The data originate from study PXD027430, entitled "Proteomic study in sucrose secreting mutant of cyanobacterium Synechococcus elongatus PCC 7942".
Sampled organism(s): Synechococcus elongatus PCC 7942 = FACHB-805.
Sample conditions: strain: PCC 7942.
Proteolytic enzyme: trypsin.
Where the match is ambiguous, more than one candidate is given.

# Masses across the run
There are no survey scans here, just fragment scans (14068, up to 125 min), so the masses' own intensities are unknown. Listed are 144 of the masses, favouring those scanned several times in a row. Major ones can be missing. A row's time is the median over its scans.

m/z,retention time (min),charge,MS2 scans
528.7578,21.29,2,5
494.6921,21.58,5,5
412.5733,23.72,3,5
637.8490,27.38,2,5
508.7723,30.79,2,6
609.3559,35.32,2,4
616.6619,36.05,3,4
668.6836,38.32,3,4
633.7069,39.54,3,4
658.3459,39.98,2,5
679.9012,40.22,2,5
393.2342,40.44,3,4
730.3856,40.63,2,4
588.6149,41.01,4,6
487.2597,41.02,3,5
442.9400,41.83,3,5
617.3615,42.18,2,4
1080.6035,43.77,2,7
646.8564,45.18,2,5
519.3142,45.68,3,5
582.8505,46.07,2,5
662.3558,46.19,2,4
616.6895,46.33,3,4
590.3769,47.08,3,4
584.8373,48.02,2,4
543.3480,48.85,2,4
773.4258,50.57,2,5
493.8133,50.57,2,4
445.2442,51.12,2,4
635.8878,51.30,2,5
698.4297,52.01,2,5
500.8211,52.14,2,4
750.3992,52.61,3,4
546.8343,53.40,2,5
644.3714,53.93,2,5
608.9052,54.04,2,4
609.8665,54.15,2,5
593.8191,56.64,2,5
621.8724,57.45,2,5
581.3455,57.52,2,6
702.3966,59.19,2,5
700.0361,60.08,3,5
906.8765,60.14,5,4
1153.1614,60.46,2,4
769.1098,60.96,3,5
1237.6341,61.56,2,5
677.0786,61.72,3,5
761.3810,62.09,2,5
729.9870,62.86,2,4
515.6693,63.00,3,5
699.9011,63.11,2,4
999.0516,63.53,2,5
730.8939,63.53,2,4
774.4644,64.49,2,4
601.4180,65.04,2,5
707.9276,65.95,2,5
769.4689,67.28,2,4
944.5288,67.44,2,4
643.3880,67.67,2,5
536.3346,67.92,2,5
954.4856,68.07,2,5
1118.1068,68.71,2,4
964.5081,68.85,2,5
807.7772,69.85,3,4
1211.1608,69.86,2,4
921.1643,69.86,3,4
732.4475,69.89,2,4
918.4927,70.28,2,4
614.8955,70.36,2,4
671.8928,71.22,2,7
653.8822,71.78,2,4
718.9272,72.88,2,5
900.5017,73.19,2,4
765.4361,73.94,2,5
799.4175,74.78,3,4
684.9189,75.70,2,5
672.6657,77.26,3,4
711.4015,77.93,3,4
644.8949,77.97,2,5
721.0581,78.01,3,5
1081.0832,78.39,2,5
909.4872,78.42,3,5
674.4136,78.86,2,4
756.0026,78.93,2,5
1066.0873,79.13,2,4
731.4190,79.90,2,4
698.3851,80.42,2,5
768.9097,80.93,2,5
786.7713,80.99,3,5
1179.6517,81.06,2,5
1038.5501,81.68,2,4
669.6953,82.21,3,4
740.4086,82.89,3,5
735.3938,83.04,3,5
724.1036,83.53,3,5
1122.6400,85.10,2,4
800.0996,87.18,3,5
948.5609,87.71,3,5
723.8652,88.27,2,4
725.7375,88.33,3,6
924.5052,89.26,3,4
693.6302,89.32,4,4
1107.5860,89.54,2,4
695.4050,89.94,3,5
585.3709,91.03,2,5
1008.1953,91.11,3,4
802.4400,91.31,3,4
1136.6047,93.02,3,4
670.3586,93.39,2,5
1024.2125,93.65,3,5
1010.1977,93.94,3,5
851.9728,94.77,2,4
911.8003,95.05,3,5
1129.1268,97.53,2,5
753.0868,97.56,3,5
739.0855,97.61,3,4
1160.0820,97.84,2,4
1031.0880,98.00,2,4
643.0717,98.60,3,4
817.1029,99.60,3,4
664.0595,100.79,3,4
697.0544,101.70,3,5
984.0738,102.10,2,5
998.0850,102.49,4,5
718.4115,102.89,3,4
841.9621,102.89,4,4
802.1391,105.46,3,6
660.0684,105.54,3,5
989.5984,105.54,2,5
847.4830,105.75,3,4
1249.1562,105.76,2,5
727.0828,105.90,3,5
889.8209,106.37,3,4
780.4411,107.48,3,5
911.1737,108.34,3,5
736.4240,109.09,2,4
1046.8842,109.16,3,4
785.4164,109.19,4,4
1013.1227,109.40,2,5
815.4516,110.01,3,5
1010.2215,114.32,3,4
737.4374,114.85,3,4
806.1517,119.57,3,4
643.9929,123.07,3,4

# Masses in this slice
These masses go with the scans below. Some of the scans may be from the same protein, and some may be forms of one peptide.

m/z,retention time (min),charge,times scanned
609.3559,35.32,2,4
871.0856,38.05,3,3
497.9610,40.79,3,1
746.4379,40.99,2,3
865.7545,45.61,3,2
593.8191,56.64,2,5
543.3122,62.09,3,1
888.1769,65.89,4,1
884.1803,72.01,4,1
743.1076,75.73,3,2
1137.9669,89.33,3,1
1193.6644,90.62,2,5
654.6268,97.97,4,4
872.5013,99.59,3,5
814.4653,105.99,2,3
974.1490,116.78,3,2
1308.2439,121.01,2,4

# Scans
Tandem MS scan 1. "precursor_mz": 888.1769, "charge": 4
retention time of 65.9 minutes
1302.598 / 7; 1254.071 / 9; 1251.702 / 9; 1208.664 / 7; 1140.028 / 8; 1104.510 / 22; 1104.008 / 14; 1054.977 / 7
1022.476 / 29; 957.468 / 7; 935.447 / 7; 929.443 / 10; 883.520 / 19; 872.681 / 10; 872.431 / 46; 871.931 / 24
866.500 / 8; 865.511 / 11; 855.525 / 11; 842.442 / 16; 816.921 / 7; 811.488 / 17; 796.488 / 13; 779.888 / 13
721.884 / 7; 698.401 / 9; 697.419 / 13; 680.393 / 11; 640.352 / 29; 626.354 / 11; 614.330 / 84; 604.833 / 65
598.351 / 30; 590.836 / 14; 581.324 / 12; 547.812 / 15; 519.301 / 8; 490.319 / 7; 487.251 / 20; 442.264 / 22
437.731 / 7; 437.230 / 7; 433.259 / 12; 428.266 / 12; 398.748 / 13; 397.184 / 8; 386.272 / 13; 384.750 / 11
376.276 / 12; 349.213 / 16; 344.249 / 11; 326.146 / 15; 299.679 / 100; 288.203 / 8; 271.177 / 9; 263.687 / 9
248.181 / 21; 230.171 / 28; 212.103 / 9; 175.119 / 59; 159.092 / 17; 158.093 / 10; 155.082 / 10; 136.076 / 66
Peak identities: {"136.076": "immonium Y", "155.082": "PG internal", "158.093": "y1-NH3+", "175.119": "y1+", "212.103": "PGG internal", "230.171": "tag ion", "271.177": "y2-NH3+", "288.203": "y2+", "299.679": "b3++", "326.146": "PGGN internal", "349.213": "b4++", "386.272": "b1+", "397.184": "PGGNA internal", "398.748": "b5++", "433.259": "b6-H2O++", "442.264": "b6++", "519.301": "b8++", "547.812": "b9++", "581.324": "b3-NH3+", "598.351": "b3+", "604.833": "b10++", "614.330": "y4+", "640.352": "b11++", "680.393": "b4-NH3+", "697.419": "b4+", "721.884": "b12++", "779.888": "y12++", "796.488": "b5+", "842.442": "y6+", "855.525": "a6+", "865.511": "b6-H2O+", "866.500": "b6-NH3+", "872.431": "b15++", "883.520": "b6+", "957.468": "y7+", "1208.664": "b10+"}
First choice: (+229.16)-RPDVVSPGGNAYGEDM(+15.99)TATC(+57.02)LRDLDYYLR (0.99)
From: Allophycocyanin alpha chain (apcA, P06112)

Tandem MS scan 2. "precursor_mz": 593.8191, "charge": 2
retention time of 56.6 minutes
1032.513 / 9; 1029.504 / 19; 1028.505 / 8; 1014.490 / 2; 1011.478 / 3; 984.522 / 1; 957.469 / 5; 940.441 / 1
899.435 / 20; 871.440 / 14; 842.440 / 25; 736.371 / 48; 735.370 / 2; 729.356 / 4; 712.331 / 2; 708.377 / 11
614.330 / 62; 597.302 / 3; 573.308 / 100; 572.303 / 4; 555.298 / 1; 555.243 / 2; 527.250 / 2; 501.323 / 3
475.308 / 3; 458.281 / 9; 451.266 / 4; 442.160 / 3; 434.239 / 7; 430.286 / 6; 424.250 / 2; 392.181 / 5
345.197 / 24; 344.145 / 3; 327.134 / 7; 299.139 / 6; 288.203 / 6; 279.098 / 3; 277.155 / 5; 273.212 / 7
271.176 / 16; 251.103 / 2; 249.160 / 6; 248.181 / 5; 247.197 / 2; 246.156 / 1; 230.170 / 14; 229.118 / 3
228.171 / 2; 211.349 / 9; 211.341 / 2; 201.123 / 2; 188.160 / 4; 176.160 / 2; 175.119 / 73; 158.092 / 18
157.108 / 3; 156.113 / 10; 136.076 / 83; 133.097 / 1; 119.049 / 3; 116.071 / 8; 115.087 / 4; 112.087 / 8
Against scan 1, this peptide measures about 2363.05 Da lighter. Recurring here: that scan's y1+, y2+, y4+ and y6+.
Peak identities: {"112.087": "immonium R-NH3", "136.076": "immonium Y", "157.108": "y1-H2O+", "158.092": "y1-NH3+", "175.119": "y1+", "201.123": "LD-CO internal", "229.118": "LD internal", "230.170": "tag ion", "249.160": "YL-CO internal", "251.103": "DY-CO internal", "271.176": "y2-NH3+", "277.155": "YL internal", "279.098": "DY internal", "288.203": "y2+", "299.139": "YY-CO internal", "327.134": "YY internal", "345.197": "b1+", "392.181": "LDY internal", "430.286": "a2+", "434.239": "y3-NH3+", "442.160": "DYY internal", "451.266": "y3+", "458.281": "b2+", "555.243": "LDYY internal", "555.298": "b3-H2O+", "573.308": "b3+", "597.302": "y4-NH3+", "614.330": "y4+", "708.377": "a4+", "712.331": "y5-NH3+", "729.356": "y5+", "736.371": "b4+", "842.440": "y6+", "871.440": "a5+", "899.435": "b5+"}
First choice: (+229.16)-DLDYYLR (0.99)
From: Allophycocyanin alpha chain (apcA, P06112)

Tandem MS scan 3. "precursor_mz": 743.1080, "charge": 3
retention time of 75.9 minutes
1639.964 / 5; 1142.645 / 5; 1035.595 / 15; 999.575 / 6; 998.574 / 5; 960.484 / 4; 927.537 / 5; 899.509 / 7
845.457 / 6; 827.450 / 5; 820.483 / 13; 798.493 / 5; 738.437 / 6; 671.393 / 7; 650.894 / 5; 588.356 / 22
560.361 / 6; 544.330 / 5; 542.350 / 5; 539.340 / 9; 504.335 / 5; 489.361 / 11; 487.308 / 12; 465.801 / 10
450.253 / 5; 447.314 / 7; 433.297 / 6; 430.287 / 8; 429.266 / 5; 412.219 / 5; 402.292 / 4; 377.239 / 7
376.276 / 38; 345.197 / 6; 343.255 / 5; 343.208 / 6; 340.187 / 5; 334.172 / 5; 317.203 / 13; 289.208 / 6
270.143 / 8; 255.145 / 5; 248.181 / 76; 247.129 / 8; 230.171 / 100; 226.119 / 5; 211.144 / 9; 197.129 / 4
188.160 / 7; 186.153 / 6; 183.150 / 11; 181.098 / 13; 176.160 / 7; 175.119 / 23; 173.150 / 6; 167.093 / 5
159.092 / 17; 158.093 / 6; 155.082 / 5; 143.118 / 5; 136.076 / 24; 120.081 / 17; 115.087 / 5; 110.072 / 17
Peak identities: {"230.171": "tag ion", "289.208": "a1+", "317.203": "b1+", "340.187": "PIE internal", "376.276": "y1+", "402.292": "a2+", "430.287": "b2+", "465.801": "y6++", "487.308": "b3+", "489.361": "y2+", "560.361": "a4+", "588.356": "b4+", "650.894": "y10++", "798.493": "b6+", "820.483": "y13++", "927.537": "b7+", "998.574": "b8+", "999.575": "b8+ 13C", "1639.964": "y13+"}
First choice: (+229.16)-SLGTPIEAVAEGVRELK(+229.16) (0.99)
From: Allophycocyanin alpha chain (apcA, P06112)

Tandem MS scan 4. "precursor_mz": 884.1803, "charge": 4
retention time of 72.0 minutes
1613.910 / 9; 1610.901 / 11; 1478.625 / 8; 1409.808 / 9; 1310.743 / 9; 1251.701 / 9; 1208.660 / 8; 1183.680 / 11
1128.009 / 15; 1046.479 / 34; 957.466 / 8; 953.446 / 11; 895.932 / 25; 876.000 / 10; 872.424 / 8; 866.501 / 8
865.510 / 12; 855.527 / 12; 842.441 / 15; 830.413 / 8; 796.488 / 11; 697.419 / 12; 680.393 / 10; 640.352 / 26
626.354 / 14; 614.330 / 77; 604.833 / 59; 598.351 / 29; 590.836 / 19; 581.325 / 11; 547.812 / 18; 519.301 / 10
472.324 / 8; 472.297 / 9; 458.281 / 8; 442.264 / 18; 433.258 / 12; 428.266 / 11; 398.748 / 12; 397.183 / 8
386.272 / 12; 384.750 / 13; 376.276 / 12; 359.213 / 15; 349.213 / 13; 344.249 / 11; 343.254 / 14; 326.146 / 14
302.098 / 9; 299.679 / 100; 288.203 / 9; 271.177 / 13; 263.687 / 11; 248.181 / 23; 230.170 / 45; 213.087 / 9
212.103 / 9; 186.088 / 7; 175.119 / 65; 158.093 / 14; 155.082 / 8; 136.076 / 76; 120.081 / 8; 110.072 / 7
Compared with scan 1, this peptide measures about 15.99 Da lighter. Recurring here: scan 1's b10++, b11++, b15++, y1+, y2+, y4+, y6+ and y7+.
Peak identities: {"136.076": "immonium Y", "155.082": "PG internal", "158.093": "y1-NH3+", "175.119": "y1+", "186.088": "NA internal", "212.103": "PGG internal", "213.087": "PD internal", "230.170": "tag ion", "271.177": "y2-NH3+", "288.203": "y2+", "299.679": "b3++", "302.098": "GED internal", "326.146": "PGGN internal", "349.213": "b4++", "386.272": "b1+", "397.183": "PGGNA internal", "398.748": "b5++", "433.258": "b6-H2O++", "442.264": "b6++", "519.301": "b8++", "547.812": "b9++", "581.325": "b3-NH3+", "598.351": "b3+", "604.833": "b10++", "614.330": "y4+", "640.352": "b11++", "680.393": "b4-NH3+", "697.419": "b4+", "796.488": "b5+", "830.413": "y13++", "842.441": "y6+", "865.510": "b6-H2O+", "866.501": "b6-NH3+", "872.424": "b15++", "895.932": "y14++", "953.446": "y15++", "957.466": "y7+", "1046.479": "y17++", "1128.009": "y18++", "1208.660": "b10+"}
First choice: (+229.16)-RPDVVSPGGNAYGEDMTATC(+57.02)LRDLDYYLR (0.99)
From: Allophycocyanin alpha chain (apcA, P06112)

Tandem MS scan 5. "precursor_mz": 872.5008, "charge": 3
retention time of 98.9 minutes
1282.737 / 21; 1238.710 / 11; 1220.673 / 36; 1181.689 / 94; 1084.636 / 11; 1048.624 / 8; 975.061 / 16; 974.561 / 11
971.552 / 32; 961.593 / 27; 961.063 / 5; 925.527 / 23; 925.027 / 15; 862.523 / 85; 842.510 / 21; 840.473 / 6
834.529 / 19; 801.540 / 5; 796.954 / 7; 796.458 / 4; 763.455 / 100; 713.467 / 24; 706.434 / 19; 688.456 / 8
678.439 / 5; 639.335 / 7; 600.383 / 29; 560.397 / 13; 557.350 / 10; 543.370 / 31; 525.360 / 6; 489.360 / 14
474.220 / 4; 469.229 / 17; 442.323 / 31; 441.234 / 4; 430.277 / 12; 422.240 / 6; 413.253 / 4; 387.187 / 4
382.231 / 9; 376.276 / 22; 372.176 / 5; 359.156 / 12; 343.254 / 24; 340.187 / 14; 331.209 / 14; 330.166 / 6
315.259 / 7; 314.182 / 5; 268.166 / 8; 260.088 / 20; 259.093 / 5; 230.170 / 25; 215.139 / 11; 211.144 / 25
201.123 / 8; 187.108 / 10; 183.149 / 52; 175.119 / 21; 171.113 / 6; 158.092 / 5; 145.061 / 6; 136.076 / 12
Peak identities: {"136.076": "immonium Y", "145.061": "SG internal", "158.092": "y1-NH3+", "171.113": "IG internal", "175.119": "y1+", "183.149": "PI-CO internal", "187.108": "VS internal", "201.123": "VT internal", "211.144": "PI internal", "215.139": "IT internal", "230.170": "tag ion", "259.093": "EE internal", "260.088": "SGD internal", "314.182": "y3-NH3+", "315.259": "a1+", "330.166": "DIT internal", "331.209": "y3+", "340.187": "PIE internal", "343.254": "b1+", "359.156": "VSGD internal", "372.176": "IEE internal", "387.187": "GDIT internal", "413.253": "y4-NH3+", "430.277": "y4+", "441.234": "TPIE internal", "442.323": "b2+", "469.229": "PIEE internal", "525.360": "b3-H2O+", "543.370": "b3+", "600.383": "y6+", "639.335": "PIEEIG internal", "678.439": "a4+", "706.434": "b4+", "713.467": "y7+", "763.455": "b5+", "834.529": "a6+", "842.510": "y8+", "862.523": "b6+", "961.593": "b7+", "971.552": "y9+", "1048.624": "b8+", "1084.636": "y10+", "1181.689": "y11+", "1220.673": "b10+", "1282.737": "y12+"}
First choice: (+229.16)-LVTYGVVSGDITPIEEIGIVGVR (0.98)
From: Allophycocyanin alpha chain (apcA, P06112)

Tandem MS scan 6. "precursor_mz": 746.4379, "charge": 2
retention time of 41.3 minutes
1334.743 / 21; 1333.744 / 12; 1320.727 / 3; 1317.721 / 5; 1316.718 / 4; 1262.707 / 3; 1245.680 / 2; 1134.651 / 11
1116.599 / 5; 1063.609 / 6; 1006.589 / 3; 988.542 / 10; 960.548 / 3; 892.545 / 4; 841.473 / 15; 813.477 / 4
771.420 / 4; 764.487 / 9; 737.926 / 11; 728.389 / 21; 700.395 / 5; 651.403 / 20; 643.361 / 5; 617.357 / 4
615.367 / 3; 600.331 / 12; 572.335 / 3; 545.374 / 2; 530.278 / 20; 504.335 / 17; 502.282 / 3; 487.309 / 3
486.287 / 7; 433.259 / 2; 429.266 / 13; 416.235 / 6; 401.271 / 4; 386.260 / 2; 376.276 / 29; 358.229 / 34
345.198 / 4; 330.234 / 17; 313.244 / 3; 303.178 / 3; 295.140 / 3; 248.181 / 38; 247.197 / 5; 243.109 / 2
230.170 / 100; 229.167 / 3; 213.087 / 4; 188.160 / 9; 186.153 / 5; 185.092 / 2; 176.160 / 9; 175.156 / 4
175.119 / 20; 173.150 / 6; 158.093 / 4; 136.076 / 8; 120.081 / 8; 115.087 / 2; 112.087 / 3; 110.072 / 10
Peak identities: {"120.081": "immonium F", "230.170": "tag ion", "243.109": "NQ internal", "330.234": "a1+", "358.229": "b1+", "376.276": "y1+", "401.271": "a2+", "429.266": "b2+", "486.287": "b3+", "487.309": "y2-NH3+", "504.335": "y2+", "572.335": "a4+", "600.331": "b4+", "651.403": "y3+", "700.395": "a5+", "728.389": "b5+", "737.926": "p-NH3++", "764.487": "y4+", "813.477": "a6+", "841.473": "b6+", "892.545": "y5+", "960.548": "a7+", "988.542": "b7+", "1006.589": "y6+", "1063.609": "y7+", "1116.599": "b8+", "1134.651": "y8+"}
First choice: (+229.16)-QAGNQLFQK(+229.16) (0.99)
From: Allophycocyanin alpha chain (apcA, P06112)

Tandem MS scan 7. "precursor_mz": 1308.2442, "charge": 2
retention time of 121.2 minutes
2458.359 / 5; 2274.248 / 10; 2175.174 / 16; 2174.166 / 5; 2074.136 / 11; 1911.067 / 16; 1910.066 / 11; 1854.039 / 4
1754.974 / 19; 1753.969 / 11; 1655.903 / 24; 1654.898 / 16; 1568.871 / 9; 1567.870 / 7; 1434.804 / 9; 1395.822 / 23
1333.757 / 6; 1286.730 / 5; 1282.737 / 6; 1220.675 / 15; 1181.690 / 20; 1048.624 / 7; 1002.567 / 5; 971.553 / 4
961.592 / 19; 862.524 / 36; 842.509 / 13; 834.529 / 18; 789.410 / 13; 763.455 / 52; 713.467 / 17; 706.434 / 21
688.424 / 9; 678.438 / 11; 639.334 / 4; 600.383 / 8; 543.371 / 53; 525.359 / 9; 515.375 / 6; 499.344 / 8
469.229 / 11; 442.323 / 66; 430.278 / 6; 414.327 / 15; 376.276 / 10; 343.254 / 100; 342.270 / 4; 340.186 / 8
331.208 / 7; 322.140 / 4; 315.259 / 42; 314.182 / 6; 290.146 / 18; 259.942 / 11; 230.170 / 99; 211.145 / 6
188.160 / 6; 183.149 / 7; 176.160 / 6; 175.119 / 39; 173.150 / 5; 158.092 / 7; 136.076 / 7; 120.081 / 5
Same neutral mass as scan 5, at another charge, but 22 min later. Shared peaks include scan 5's y3+, y4+, y6+, y7+, y8+, y9+, y11+ and y12+.
Peak identities: {"136.076": "immonium Y", "158.092": "y1-NH3+", "175.119": "y1+", "183.149": "PI-CO internal", "211.145": "PI internal", "230.170": "tag ion", "314.182": "y3-NH3+", "315.259": "a1+", "322.140": "TYG internal", "331.208": "y3+", "340.186": "PIE internal", "343.254": "b1+", "414.327": "a2+", "430.278": "y4+", "442.323": "b2+", "469.229": "PIEE internal", "515.375": "a3+", "525.359": "b3-H2O+", "543.371": "b3+", "600.383": "y6+", "639.334": "PIEEIG internal", "678.438": "a4+", "688.424": "b4-H2O+", "706.434": "b4+", "713.467": "y7+", "763.455": "b5+", "834.529": "a6+", "842.509": "y8+", "862.524": "b6+", "961.592": "b7+", "971.553": "y9+", "1048.624": "b8+", "1181.690": "y11+", "1220.675": "b10+", "1282.737": "y12+", "1333.757": "b11+", "1395.822": "y13+", "1434.804": "b12+", "1567.870": "y15+", "1568.871": "y15+ 13C", "1654.898": "y16+", "1655.903": "y16+ 13C", "1753.969": "y17+", "1754.974": "y17+ 13C", "1910.066": "y19+", "1911.067": "y19+ 13C", "2174.166": "y21+"}
First choice: (+229.16)-LVTYGVVSGDITPIEEIGIVGVR (0.90) / (+229.16)-LVTYGVVSGDITPIEEIIGVGVR (0.05)
From: Allophycocyanin alpha chain (apcA, P06112)

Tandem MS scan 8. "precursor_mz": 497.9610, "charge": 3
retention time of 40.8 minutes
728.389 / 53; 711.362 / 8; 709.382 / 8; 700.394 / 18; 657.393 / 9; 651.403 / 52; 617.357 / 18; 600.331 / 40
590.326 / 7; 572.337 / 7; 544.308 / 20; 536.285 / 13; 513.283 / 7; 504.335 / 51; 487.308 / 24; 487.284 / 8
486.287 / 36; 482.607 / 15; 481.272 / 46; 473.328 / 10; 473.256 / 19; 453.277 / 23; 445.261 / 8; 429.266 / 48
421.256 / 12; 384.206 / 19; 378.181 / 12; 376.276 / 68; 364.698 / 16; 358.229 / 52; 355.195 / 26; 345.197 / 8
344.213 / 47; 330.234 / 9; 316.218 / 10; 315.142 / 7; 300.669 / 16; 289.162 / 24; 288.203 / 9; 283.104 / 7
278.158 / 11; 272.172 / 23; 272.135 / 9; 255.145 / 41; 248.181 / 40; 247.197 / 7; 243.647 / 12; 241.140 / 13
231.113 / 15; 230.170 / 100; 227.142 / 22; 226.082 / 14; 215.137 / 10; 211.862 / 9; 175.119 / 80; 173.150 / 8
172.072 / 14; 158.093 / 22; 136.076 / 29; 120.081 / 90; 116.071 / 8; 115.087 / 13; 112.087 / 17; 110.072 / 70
The same neutral mass as scan 6, at another charge. Recurring here: scan 6's b1+, b2+, b3+, b4+, b5+, y1+, y2+ and y3+.
Peak identities: {"120.081": "immonium F", "230.170": "tag ion", "330.234": "a1+", "358.229": "b1+", "376.276": "y1+", "429.266": "b2+", "486.287": "b3+", "487.308": "y2-NH3+", "504.335": "y2+", "572.337": "a4+", "600.331": "b4+", "651.403": "y3+", "700.394": "a5+", "711.362": "b5-NH3+", "728.389": "b5+"}
First choice: (+229.16)-QAGNQLFQK(+229.16) (0.99)
From: Allophycocyanin alpha chain (apcA, P06112)

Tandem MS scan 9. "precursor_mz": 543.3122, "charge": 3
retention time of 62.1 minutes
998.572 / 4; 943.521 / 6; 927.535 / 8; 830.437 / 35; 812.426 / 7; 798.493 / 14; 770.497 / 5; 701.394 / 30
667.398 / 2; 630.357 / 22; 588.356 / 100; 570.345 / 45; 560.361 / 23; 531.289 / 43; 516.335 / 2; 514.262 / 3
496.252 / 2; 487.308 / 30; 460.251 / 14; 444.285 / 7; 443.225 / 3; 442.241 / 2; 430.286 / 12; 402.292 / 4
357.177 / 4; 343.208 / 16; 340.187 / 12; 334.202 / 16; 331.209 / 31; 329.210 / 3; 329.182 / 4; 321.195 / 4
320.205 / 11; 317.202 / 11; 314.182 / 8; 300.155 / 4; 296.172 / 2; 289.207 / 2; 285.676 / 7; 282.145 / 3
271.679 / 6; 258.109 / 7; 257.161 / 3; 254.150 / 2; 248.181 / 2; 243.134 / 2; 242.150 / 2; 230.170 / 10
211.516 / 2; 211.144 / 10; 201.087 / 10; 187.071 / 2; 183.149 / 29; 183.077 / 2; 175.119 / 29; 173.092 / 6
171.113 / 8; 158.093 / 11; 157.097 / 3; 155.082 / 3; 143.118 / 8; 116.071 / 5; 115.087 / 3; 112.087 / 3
Relative to scan 3, the neutral mass is about 599.39 Da lighter. Recurring here: that scan's b1+, b2+, b3+, b4+, b6+, b7+ and b8+.
Peak identities: {"112.087": "immonium R-NH3", "143.118": "LG-CO internal", "157.097": "GV internal", "158.093": "y1-NH3+", "171.113": "LG internal", "173.092": "EA-CO internal", "175.119": "y1+", "183.077": "EA-H2O internal", "183.149": "PI-CO internal", "187.071": "EG internal", "201.087": "EA internal", "211.144": "PI internal", "230.170": "tag ion", "242.150": "AVA internal", "243.134": "IE internal", "257.161": "y2-NH3+", "258.109": "AEG internal", "282.145": "EAV-H2O internal", "289.207": "a1+", "300.155": "EAV internal", "314.182": "y3-NH3+", "317.202": "b1+", "331.209": "y3+", "340.187": "PIE internal", "357.177": "VAEG internal", "402.292": "a2+", "430.286": "b2+", "442.241": "y4-H2O+", "443.225": "y4-NH3+", "460.251": "y4+", "487.308": "b3+", "514.262": "y5-NH3+", "531.289": "y5+", "560.361": "a4+", "570.345": "b4-H2O+", "588.356": "b4+", "630.357": "y6+", "667.398": "b5-H2O+", "701.394": "y7+", "770.497": "a6+", "798.493": "b6+", "812.426": "y8-H2O+", "830.437": "y8+", "927.535": "b7+", "943.521": "y9+", "998.572": "b8+"}
First choice: (+229.16)-SLGTPIEAVAEGVR (0.99)
From: Allophycocyanin alpha chain (apcA, P06112)

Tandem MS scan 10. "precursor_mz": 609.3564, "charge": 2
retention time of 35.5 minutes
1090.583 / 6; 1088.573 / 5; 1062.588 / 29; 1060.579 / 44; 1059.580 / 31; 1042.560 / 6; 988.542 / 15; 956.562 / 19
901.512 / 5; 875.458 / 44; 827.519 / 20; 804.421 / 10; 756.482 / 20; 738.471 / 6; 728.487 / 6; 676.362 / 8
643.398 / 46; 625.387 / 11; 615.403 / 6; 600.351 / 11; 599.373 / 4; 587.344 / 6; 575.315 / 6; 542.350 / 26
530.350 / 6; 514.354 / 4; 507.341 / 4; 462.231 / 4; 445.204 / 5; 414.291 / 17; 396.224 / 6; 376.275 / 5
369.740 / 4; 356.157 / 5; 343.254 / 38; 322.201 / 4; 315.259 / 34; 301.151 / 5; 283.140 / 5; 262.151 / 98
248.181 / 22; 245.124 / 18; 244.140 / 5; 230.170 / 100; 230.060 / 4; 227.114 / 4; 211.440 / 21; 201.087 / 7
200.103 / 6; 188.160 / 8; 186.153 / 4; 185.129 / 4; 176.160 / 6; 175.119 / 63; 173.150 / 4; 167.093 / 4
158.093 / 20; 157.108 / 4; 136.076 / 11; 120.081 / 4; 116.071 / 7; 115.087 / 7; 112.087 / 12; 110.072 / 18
Peak identities: {"112.087": "immonium R-NH3", "157.108": "y1-H2O+", "158.093": "y1-NH3+", "175.119": "y1+", "185.129": "IA internal", "200.103": "AQ internal", "201.087": "AE internal", "230.170": "tag ion", "244.140": "y2-H2O+", "245.124": "y2-NH3+", "262.151": "y2+", "283.140": "AQT-H2O internal", "301.151": "AQT internal", "315.259": "a1+", "343.254": "b1+", "414.291": "b2+", "445.204": "y4-NH3+", "462.231": "y4+", "514.354": "a3+", "542.350": "b3+", "575.315": "y5+", "600.351": "p-H2O++", "615.403": "a4+", "625.387": "b4-H2O+", "643.398": "b4+", "676.362": "y6+", "728.487": "a5+", "738.471": "b5-H2O+", "756.482": "b5+", "804.421": "y7+", "827.519": "b6+", "875.458": "y8+", "956.562": "b7+"}
First choice: (+229.16)-IAQTIAESR (0.99)
From: Allophycocyanin alpha chain (apcA, P06112)

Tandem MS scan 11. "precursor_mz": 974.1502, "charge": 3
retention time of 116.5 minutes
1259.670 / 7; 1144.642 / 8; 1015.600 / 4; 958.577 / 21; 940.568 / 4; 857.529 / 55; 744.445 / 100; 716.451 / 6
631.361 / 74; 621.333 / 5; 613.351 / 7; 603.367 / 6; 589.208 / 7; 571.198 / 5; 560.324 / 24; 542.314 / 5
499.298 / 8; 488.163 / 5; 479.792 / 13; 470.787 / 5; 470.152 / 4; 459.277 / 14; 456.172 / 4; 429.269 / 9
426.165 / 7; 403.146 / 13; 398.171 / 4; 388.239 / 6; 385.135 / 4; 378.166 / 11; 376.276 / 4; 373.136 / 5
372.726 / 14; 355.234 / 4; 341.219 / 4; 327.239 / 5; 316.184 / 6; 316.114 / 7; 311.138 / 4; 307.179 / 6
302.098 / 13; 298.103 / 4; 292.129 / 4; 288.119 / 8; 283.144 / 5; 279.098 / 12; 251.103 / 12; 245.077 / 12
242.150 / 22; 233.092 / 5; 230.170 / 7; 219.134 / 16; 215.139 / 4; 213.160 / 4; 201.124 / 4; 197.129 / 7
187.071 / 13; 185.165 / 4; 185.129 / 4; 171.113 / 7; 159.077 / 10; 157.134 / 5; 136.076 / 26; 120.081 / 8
Peak identities: {"120.081": "immonium F", "136.076": "immonium Y", "157.134": "AL-CO internal", "159.077": "TG internal", "171.113": "IG internal", "185.129": "AL internal", "185.165": "VI-CO internal", "187.071": "GE internal", "197.129": "LT-H2O internal", "201.124": "y2-H2O+", "213.160": "VI internal", "215.139": "LT internal", "219.134": "y2+", "230.170": "tag ion", "242.150": "IGA internal", "245.077": "ED internal", "251.103": "DY-CO internal", "279.098": "DY internal", "283.144": "YF-CO internal", "288.119": "TGE internal", "292.129": "GAY internal", "298.103": "EDA-H2O internal", "302.098": "GED internal", "311.138": "YF internal", "316.114": "EDA internal", "341.219": "VIGA internal", "355.234": "IGAL internal", "373.136": "GEDA internal", "378.166": "DYV internal", "388.239": "b2+", "403.146": "TGED internal", "426.165": "YFD internal", "459.277": "b3+", "542.314": "b4-H2O+", "560.324": "b4+", "603.367": "a5+", "613.351": "b5-H2O+", "631.361": "b5+", "716.451": "a6+", "744.445": "b6+", "857.529": "b7+", "940.568": "b8-H2O+", "958.577": "b8+", "1015.600": "b9+", "1144.642": "b10+", "1259.670": "b11+"}
First choice: (+229.16)-SAATALLTGEDADEAGAYFDYVIGALS (0.90)
From: Allophycocyanin alpha chain (apcA, P06112)

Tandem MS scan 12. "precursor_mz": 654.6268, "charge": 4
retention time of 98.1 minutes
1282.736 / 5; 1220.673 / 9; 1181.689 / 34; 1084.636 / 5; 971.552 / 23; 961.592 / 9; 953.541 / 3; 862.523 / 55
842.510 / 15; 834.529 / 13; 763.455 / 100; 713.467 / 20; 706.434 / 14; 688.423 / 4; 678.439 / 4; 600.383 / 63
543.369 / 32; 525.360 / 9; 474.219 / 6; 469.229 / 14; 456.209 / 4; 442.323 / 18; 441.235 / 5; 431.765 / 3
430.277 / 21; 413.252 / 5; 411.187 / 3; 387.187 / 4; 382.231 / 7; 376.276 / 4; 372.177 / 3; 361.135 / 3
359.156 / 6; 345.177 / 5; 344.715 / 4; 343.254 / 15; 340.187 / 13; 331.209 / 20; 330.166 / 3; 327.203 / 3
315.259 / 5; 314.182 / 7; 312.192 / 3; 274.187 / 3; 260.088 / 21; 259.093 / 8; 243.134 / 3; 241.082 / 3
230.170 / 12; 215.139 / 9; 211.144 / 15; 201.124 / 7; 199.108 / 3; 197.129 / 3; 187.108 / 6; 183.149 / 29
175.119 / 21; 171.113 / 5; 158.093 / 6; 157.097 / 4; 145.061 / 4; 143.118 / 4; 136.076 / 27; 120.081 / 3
Same neutral mass as scan 5, at another charge. Shared peaks include that scan's y4+, y6+, y7+, y8+, y9+, y10+, y11+ and y12+.
Peak identities: {"136.076": "immonium Y", "143.118": "IG-CO internal", "145.061": "SG internal", "157.097": "GV internal", "158.093": "y1-NH3+", "171.113": "IG internal", "175.119": "y1+", "183.149": "PI-CO internal", "187.108": "VS internal", "197.129": "IT-H2O internal", "199.108": "TP internal", "201.124": "VT internal", "211.144": "PI internal", "215.139": "IT internal", "230.170": "tag ion", "241.082": "EE-H2O internal", "243.134": "IE internal", "259.093": "EE internal", "260.088": "SGD internal", "274.187": "y2+", "312.192": "ITP internal", "314.182": "y3-NH3+", "315.259": "a1+", "327.203": "GIVG internal", "330.166": "DIT internal", "331.209": "y3+", "340.187": "PIE internal", "343.254": "b1+", "359.156": "VSGD internal", "372.177": "IEE internal", "387.187": "GDIT internal", "413.252": "y4-NH3+", "430.277": "y4+", "441.235": "TPIE internal", "442.323": "b2+", "469.229": "PIEE internal", "525.360": "b3-H2O+", "543.369": "b3+", "600.383": "y6+", "678.439": "a4+", "688.423": "b4-H2O+", "706.434": "b4+", "713.467": "y7+", "763.455": "b5+", "834.529": "a6+", "842.510": "y8+", "862.523": "b6+", "953.541": "y9-H2O+", "961.592": "b7+", "971.552": "y9+", "1084.636": "y10+", "1181.689": "y11+", "1220.673": "b10+", "1282.736": "y12+"}
First choice: (+229.16)-LVTYGVVSGDITPIEEIGIVGVR (0.99)
From: Allophycocyanin alpha chain (apcA, P06112)

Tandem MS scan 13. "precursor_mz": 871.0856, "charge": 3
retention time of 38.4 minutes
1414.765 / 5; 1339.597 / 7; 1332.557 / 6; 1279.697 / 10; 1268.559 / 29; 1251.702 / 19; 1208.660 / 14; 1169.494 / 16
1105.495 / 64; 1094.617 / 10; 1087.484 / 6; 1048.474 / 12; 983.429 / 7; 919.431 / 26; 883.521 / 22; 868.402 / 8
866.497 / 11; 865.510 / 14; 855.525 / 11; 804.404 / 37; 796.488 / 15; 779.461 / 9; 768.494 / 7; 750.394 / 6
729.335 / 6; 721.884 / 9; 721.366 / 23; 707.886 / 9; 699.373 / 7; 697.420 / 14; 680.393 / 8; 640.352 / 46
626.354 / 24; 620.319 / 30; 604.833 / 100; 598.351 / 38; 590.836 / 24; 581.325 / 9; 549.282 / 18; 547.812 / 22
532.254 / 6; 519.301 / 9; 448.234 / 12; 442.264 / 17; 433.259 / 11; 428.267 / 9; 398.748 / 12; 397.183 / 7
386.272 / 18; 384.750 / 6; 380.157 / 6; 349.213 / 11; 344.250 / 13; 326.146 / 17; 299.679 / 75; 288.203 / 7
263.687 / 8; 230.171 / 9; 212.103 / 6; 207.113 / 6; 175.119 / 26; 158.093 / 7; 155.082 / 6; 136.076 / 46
Relative to scan 1, the neutral mass is about 938.44 Da lighter. The peaks in common include scan 1's b8++, b9++, b10+, b10++, b11++, b12++, y1+ and y2+.
Peak identities: {"136.076": "immonium Y", "155.082": "PG internal", "158.093": "y1-NH3+", "175.119": "y1+", "212.103": "PGG internal", "230.171": "tag ion", "288.203": "y2+", "299.679": "b3++", "326.146": "PGGN internal", "349.213": "b4++", "386.272": "b1+", "397.183": "PGGNA internal", "398.748": "b5++", "433.259": "b6-H2O++", "442.264": "b6++", "448.234": "y3+", "519.301": "b8++", "532.254": "y4-NH3+", "547.812": "b9++", "549.282": "y4+", "581.325": "b3-NH3+", "598.351": "b3+", "604.833": "b10++", "620.319": "y5+", "640.352": "b11++", "680.393": "b4-NH3+", "697.420": "b4+", "721.366": "y6+", "721.884": "b12++", "750.394": "b13++", "768.494": "a5+", "779.461": "b5-NH3+", "796.488": "b5+", "804.404": "y7-CH4SO+", "855.525": "a6+", "865.510": "b6-H2O+", "866.497": "b6-NH3+", "868.402": "y7+", "883.521": "b6+", "919.431": "y8-CH4SO+", "983.429": "y8+", "1048.474": "y9-CH4SO+", "1094.617": "b9+", "1105.495": "y10-CH4SO+", "1169.494": "y10+", "1208.660": "b10+", "1251.702": "a11+", "1268.559": "y11-CH4SO+", "1279.697": "b11+", "1332.557": "y11+", "1339.597": "y12-CH4SO+"}
First choice: (+229.16)-RPDVVSPGGNAYGEDM(+15.99)TATC(+57.02)LR (0.99)
From: Allophycocyanin alpha chain (apcA, P06112)

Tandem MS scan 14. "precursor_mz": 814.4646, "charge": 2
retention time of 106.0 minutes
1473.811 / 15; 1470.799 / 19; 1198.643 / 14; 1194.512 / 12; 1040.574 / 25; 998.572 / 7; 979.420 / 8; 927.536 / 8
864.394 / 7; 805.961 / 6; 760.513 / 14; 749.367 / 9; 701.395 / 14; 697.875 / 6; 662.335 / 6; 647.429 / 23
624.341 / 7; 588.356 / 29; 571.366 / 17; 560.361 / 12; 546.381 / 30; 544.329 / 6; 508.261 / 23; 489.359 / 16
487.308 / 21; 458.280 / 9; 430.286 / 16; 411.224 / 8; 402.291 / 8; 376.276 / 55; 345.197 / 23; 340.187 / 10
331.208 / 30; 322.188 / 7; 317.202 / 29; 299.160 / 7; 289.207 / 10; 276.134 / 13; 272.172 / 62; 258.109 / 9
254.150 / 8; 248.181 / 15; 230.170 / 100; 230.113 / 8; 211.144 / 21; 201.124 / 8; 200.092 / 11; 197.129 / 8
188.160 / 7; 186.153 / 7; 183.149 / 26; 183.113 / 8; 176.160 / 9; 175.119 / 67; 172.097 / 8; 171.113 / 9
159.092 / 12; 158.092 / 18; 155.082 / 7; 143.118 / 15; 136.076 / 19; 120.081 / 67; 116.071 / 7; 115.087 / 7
The same neutral mass as scan 9, at another charge, but 44 min later. Shared peaks include scan 9's b2+, b3+, b4+, b7+, b8+, y1+, y3+ and y7+.
Peak identities: {"158.092": "y1-NH3+", "175.119": "y1+", "230.170": "tag ion", "258.109": "AEG internal", "289.207": "a1+", "317.202": "b1+", "331.208": "y3+", "340.187": "PIE internal", "402.291": "a2+", "411.224": "PIEA internal", "430.286": "b2+", "487.308": "b3+", "560.361": "a4+", "588.356": "b4+", "701.395": "y7+", "927.536": "b7+", "998.572": "b8+", "1040.574": "y10+", "1198.643": "y12+"}
First choice: (+229.16)-SLGTPIEAVAEGVR (0.99)
From: Allophycocyanin alpha chain (apcA, P06112)

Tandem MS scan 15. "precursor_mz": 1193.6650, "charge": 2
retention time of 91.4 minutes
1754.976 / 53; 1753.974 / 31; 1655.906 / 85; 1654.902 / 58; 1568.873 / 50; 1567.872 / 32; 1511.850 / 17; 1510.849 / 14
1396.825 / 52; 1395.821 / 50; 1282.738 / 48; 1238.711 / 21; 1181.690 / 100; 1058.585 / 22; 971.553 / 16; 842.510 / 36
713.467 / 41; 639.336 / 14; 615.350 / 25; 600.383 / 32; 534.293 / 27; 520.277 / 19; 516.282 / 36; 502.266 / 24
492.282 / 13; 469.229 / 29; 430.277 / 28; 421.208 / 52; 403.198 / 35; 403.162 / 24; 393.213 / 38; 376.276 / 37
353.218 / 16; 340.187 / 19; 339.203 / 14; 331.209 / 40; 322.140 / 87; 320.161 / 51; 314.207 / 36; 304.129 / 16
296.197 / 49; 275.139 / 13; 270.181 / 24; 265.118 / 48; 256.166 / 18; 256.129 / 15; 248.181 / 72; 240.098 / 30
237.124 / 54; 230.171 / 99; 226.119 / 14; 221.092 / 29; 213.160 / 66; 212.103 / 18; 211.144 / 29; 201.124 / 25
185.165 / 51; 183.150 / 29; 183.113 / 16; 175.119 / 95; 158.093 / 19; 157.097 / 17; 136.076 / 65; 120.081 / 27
Relative to scan 7, this peptide measures about 229.16 Da lighter. The peaks in common include that scan's y8+, y9+, y11+, y12+, y13+, y15+, y16+ and y17+. Shifted by that mass: scan 7's b2+ to 213.160, b3+ to 314.207, b5+ to 534.293.
Peak identities: {"136.076": "immonium Y", "157.097": "GV internal", "158.093": "y1-NH3+", "175.119": "y1+", "183.113": "VT-H2O internal", "183.150": "PI-CO internal", "185.165": "a2+", "201.124": "VT internal", "211.144": "PI internal", "213.160": "b2+", "221.092": "YG internal", "237.124": "TY-CO internal", "256.166": "GVV internal", "265.118": "TY internal", "270.181": "GIV internal", "296.197": "b3-H2O+", "304.129": "TYG-H2O internal", "314.207": "b3+", "320.161": "YGV internal", "322.140": "TYG internal", "331.209": "y3+", "340.187": "PIE internal", "421.208": "VTYG internal", "430.277": "y4+", "469.229": "PIEE internal", "516.282": "b5-H2O+", "534.293": "b5+", "600.383": "y6+", "615.350": "b6-H2O+", "639.336": "PIEEIG internal", "713.467": "y7+", "842.510": "y8+", "971.553": "y9+", "1181.690": "y11+", "1282.738": "y12+", "1395.821": "y13+", "1396.825": "y13+ 13C", "1510.849": "y14+", "1511.850": "y14+ 13C", "1567.872": "y15+", "1568.873": "y15+ 13C", "1654.902": "y16+", "1655.906": "y16+ 13C", "1753.974": "y17+", "1754.976": "y17+ 13C"}
First choice: LVTYGVVSGDITPIEEIGIVGVR (0.99)
From: Allophycocyanin alpha chain (apcA, P06112)

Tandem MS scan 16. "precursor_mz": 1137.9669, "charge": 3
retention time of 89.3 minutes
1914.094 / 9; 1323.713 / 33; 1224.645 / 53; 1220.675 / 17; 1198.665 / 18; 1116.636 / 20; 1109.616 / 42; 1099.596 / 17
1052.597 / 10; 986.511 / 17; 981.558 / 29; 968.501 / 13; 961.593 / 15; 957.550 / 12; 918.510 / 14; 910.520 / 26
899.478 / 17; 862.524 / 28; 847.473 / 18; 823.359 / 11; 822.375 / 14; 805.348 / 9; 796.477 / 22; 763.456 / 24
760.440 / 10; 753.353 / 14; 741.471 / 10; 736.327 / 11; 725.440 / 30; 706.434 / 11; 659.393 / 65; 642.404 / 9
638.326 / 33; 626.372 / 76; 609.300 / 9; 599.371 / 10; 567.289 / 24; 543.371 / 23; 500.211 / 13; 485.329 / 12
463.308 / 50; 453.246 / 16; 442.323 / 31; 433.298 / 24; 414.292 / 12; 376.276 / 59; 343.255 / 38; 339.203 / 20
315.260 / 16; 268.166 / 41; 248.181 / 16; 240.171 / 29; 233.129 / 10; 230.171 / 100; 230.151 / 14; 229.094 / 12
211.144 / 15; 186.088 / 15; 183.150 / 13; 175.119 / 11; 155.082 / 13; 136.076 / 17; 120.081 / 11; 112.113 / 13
Compared with scan 5, the neutral mass is about 796.40 Da heavier. The peaks in common include that scan's b1+, b2+, b3+, b4+, b5+, b6+, b7+ and b10+.
Peak identities: {"136.076": "immonium Y", "230.171": "tag ion", "315.260": "a1+", "343.255": "b1+", "376.276": "y1+", "442.323": "b2+", "543.371": "b3+", "706.434": "b4+", "763.456": "b5+", "862.524": "b6+", "961.593": "b7+", "1116.636": "p-CH4SO+++", "1220.675": "b10+", "1914.094": "y15-CH4SO+"}
First choice: (+229.16)-LVTYGVVSGDITPIEEIGIVGVREM(+15.99)YK(+229.16) (0.90)
From: Allophycocyanin alpha chain (apcA, P06112)

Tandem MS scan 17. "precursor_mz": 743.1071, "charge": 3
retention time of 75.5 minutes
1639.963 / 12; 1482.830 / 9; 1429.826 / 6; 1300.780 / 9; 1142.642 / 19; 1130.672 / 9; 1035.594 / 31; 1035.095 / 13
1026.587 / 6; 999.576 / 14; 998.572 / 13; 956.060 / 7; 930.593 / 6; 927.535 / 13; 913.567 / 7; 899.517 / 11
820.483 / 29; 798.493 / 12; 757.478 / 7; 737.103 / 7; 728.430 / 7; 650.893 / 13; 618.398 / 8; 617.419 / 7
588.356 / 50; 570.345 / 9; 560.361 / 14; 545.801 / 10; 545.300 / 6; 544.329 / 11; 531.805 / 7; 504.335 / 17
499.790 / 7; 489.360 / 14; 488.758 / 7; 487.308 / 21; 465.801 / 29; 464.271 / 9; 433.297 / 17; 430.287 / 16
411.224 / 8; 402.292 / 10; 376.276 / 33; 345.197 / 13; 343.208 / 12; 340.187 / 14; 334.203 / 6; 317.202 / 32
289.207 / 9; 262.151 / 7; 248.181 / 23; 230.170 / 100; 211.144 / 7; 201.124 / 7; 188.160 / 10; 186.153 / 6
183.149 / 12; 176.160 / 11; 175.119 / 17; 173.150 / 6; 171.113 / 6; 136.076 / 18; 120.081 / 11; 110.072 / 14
The same precursor as scan 3 and at about the same time. Shared peaks include that scan's b7+, b8+, y1+, y2+, y6++, y10++, y13+ and y13++.
Peak identities: {"171.113": "LG internal", "183.149": "PI-CO internal", "211.144": "PI internal", "230.170": "tag ion", "289.207": "a1+", "317.202": "b1+", "340.187": "PIE internal", "376.276": "y1+", "402.292": "a2+", "411.224": "PIEA internal", "430.287": "b2+", "465.801": "y6++", "487.308": "b3+", "489.360": "y2+", "560.361": "a4+", "570.345": "b4-H2O+", "588.356": "b4+", "618.398": "y3+", "650.893": "y10++", "737.103": "p-H2O+++", "757.478": "y4-NH3+", "798.493": "b6+", "820.483": "y13++", "899.517": "y15++", "913.567": "y6-NH3+", "927.535": "b7+", "930.593": "y6+", "956.060": "y16++", "998.572": "b8+", "999.576": "b8+ 13C", "1130.672": "y8+", "1300.780": "y10+", "1429.826": "y11+", "1639.963": "y13+"}
First choice: (+229.16)-SLGTPIEAVAEGVRELK(+229.16) (0.99)
From: Allophycocyanin alpha chain (apcA, P06112)

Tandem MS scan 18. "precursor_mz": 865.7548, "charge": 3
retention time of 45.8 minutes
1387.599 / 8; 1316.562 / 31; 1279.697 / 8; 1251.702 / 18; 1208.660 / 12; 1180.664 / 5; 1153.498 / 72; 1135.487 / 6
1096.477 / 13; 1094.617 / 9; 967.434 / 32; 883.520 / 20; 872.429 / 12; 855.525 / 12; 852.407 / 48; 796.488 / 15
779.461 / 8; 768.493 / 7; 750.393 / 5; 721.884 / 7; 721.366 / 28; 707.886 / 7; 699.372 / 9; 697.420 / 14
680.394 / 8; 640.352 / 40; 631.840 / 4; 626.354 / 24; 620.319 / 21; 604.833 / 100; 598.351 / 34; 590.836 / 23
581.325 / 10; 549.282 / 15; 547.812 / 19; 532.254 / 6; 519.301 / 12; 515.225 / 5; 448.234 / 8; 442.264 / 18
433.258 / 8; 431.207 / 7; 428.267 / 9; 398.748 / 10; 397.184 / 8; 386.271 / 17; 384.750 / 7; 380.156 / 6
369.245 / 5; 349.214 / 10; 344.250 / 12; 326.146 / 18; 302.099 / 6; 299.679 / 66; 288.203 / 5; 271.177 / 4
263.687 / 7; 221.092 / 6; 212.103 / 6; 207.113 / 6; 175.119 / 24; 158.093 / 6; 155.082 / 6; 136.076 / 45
Compared with scan 13, the neutral mass is about 15.99 Da lighter. The peaks in common include scan 13's b12++, b13++, y1+, y2+, y3+, y4+, y5+ and y6+. Shifted by that mass: that scan's y7+ to 852.407, y8+ to 967.434, y10+ to 1153.498, y11+ to 1316.562.
Peak identities: {"136.076": "immonium Y", "155.082": "PG internal", "158.093": "y1-NH3+", "175.119": "y1+", "212.103": "PGG internal", "221.092": "YG internal", "271.177": "y2-NH3+", "288.203": "y2+", "299.679": "b3++", "302.099": "GED internal", "326.146": "PGGN internal", "349.214": "b4++", "386.271": "b1+", "397.184": "PGGNA internal", "398.748": "b5++", "431.207": "y3-NH3+", "433.258": "b6-H2O++", "442.264": "b6++", "448.234": "y3+", "519.301": "b8++", "532.254": "y4-NH3+", "547.812": "b9++", "549.282": "y4+", "581.325": "b3-NH3+", "598.351": "b3+", "604.833": "b10++", "620.319": "y5+", "631.840": "b11-NH3++", "640.352": "b11++", "680.394": "b4-NH3+", "697.420": "b4+", "721.366": "y6+", "721.884": "b12++", "750.393": "b13++", "768.493": "a5+", "779.461": "b5-NH3+", "796.488": "b5+", "852.407": "y7+", "855.525": "a6+", "872.429": "b15++", "883.520": "b6+", "967.434": "y8+", "1094.617": "b9+", "1096.477": "y9+", "1135.487": "y10-H2O+", "1153.498": "y10+", "1180.664": "a10+", "1208.660": "b10+", "1251.702": "a11+", "1279.697": "b11+", "1316.562": "y11+", "1387.599": "y12+"}
First choice: (+229.16)-RPDVVSPGGNAYGEDMTATC(+57.02)LR (0.99)
From: Allophycocyanin alpha chain (apcA, P06112)

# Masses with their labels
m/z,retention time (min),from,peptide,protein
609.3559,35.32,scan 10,(+229.16)-IAQTIAESR,apcA
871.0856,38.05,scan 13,(+229.16)-RPDVVSPGGNAYGEDM(+15.99)TATC(+57.02)LR,apcA
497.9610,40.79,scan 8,(+229.16)-QAGNQLFQK(+229.16),apcA
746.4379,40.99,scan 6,(+229.16)-QAGNQLFQK(+229.16),apcA
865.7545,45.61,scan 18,(+229.16)-RPDVVSPGGNAYGEDMTATC(+57.02)LR,apcA
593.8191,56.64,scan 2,(+229.16)-DLDYYLR,apcA
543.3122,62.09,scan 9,(+229.16)-SLGTPIEAVAEGVR,apcA
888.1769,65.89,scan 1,(+229.16)-RPDVVSPGGNAYGEDM(+15.99)TATC(+57.02)LRDLDYYLR,apcA
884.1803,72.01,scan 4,(+229.16)-RPDVVSPGGNAYGEDMTATC(+57.02)LRDLDYYLR,apcA
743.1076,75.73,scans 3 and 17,(+229.16)-SLGTPIEAVAEGVRELK(+229.16),apcA
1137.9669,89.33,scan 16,(+229.16)-LVTYGVVSGDITPIEEIGIVGVREM(+15.99)YK(+229.16),apcA
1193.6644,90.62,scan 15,LVTYGVVSGDITPIEEIGIVGVR,apcA
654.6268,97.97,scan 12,(+229.16)-LVTYGVVSGDITPIEEIGIVGVR,apcA
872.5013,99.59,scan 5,(+229.16)-LVTYGVVSGDITPIEEIGIVGVR,apcA
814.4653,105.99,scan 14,(+229.16)-SLGTPIEAVAEGVR,apcA
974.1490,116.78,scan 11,(+229.16)-SAATALLTGEDADEAGAYFDYVIGALS,apcA
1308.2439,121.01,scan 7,(+229.16)-LVTYGVVSGDITPIEEIGIVGVR,apcA

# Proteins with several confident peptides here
- Scans 1, 2, 3, 4, 5, 6, 7, 8, 9, 10, 11, 12, 13, 14, 15, 16, 17 and 18: 10 peptides of Allophycocyanin alpha chain (apcA, P06112). These scans cover residues 39-47 and 53-161 of its 161 residues.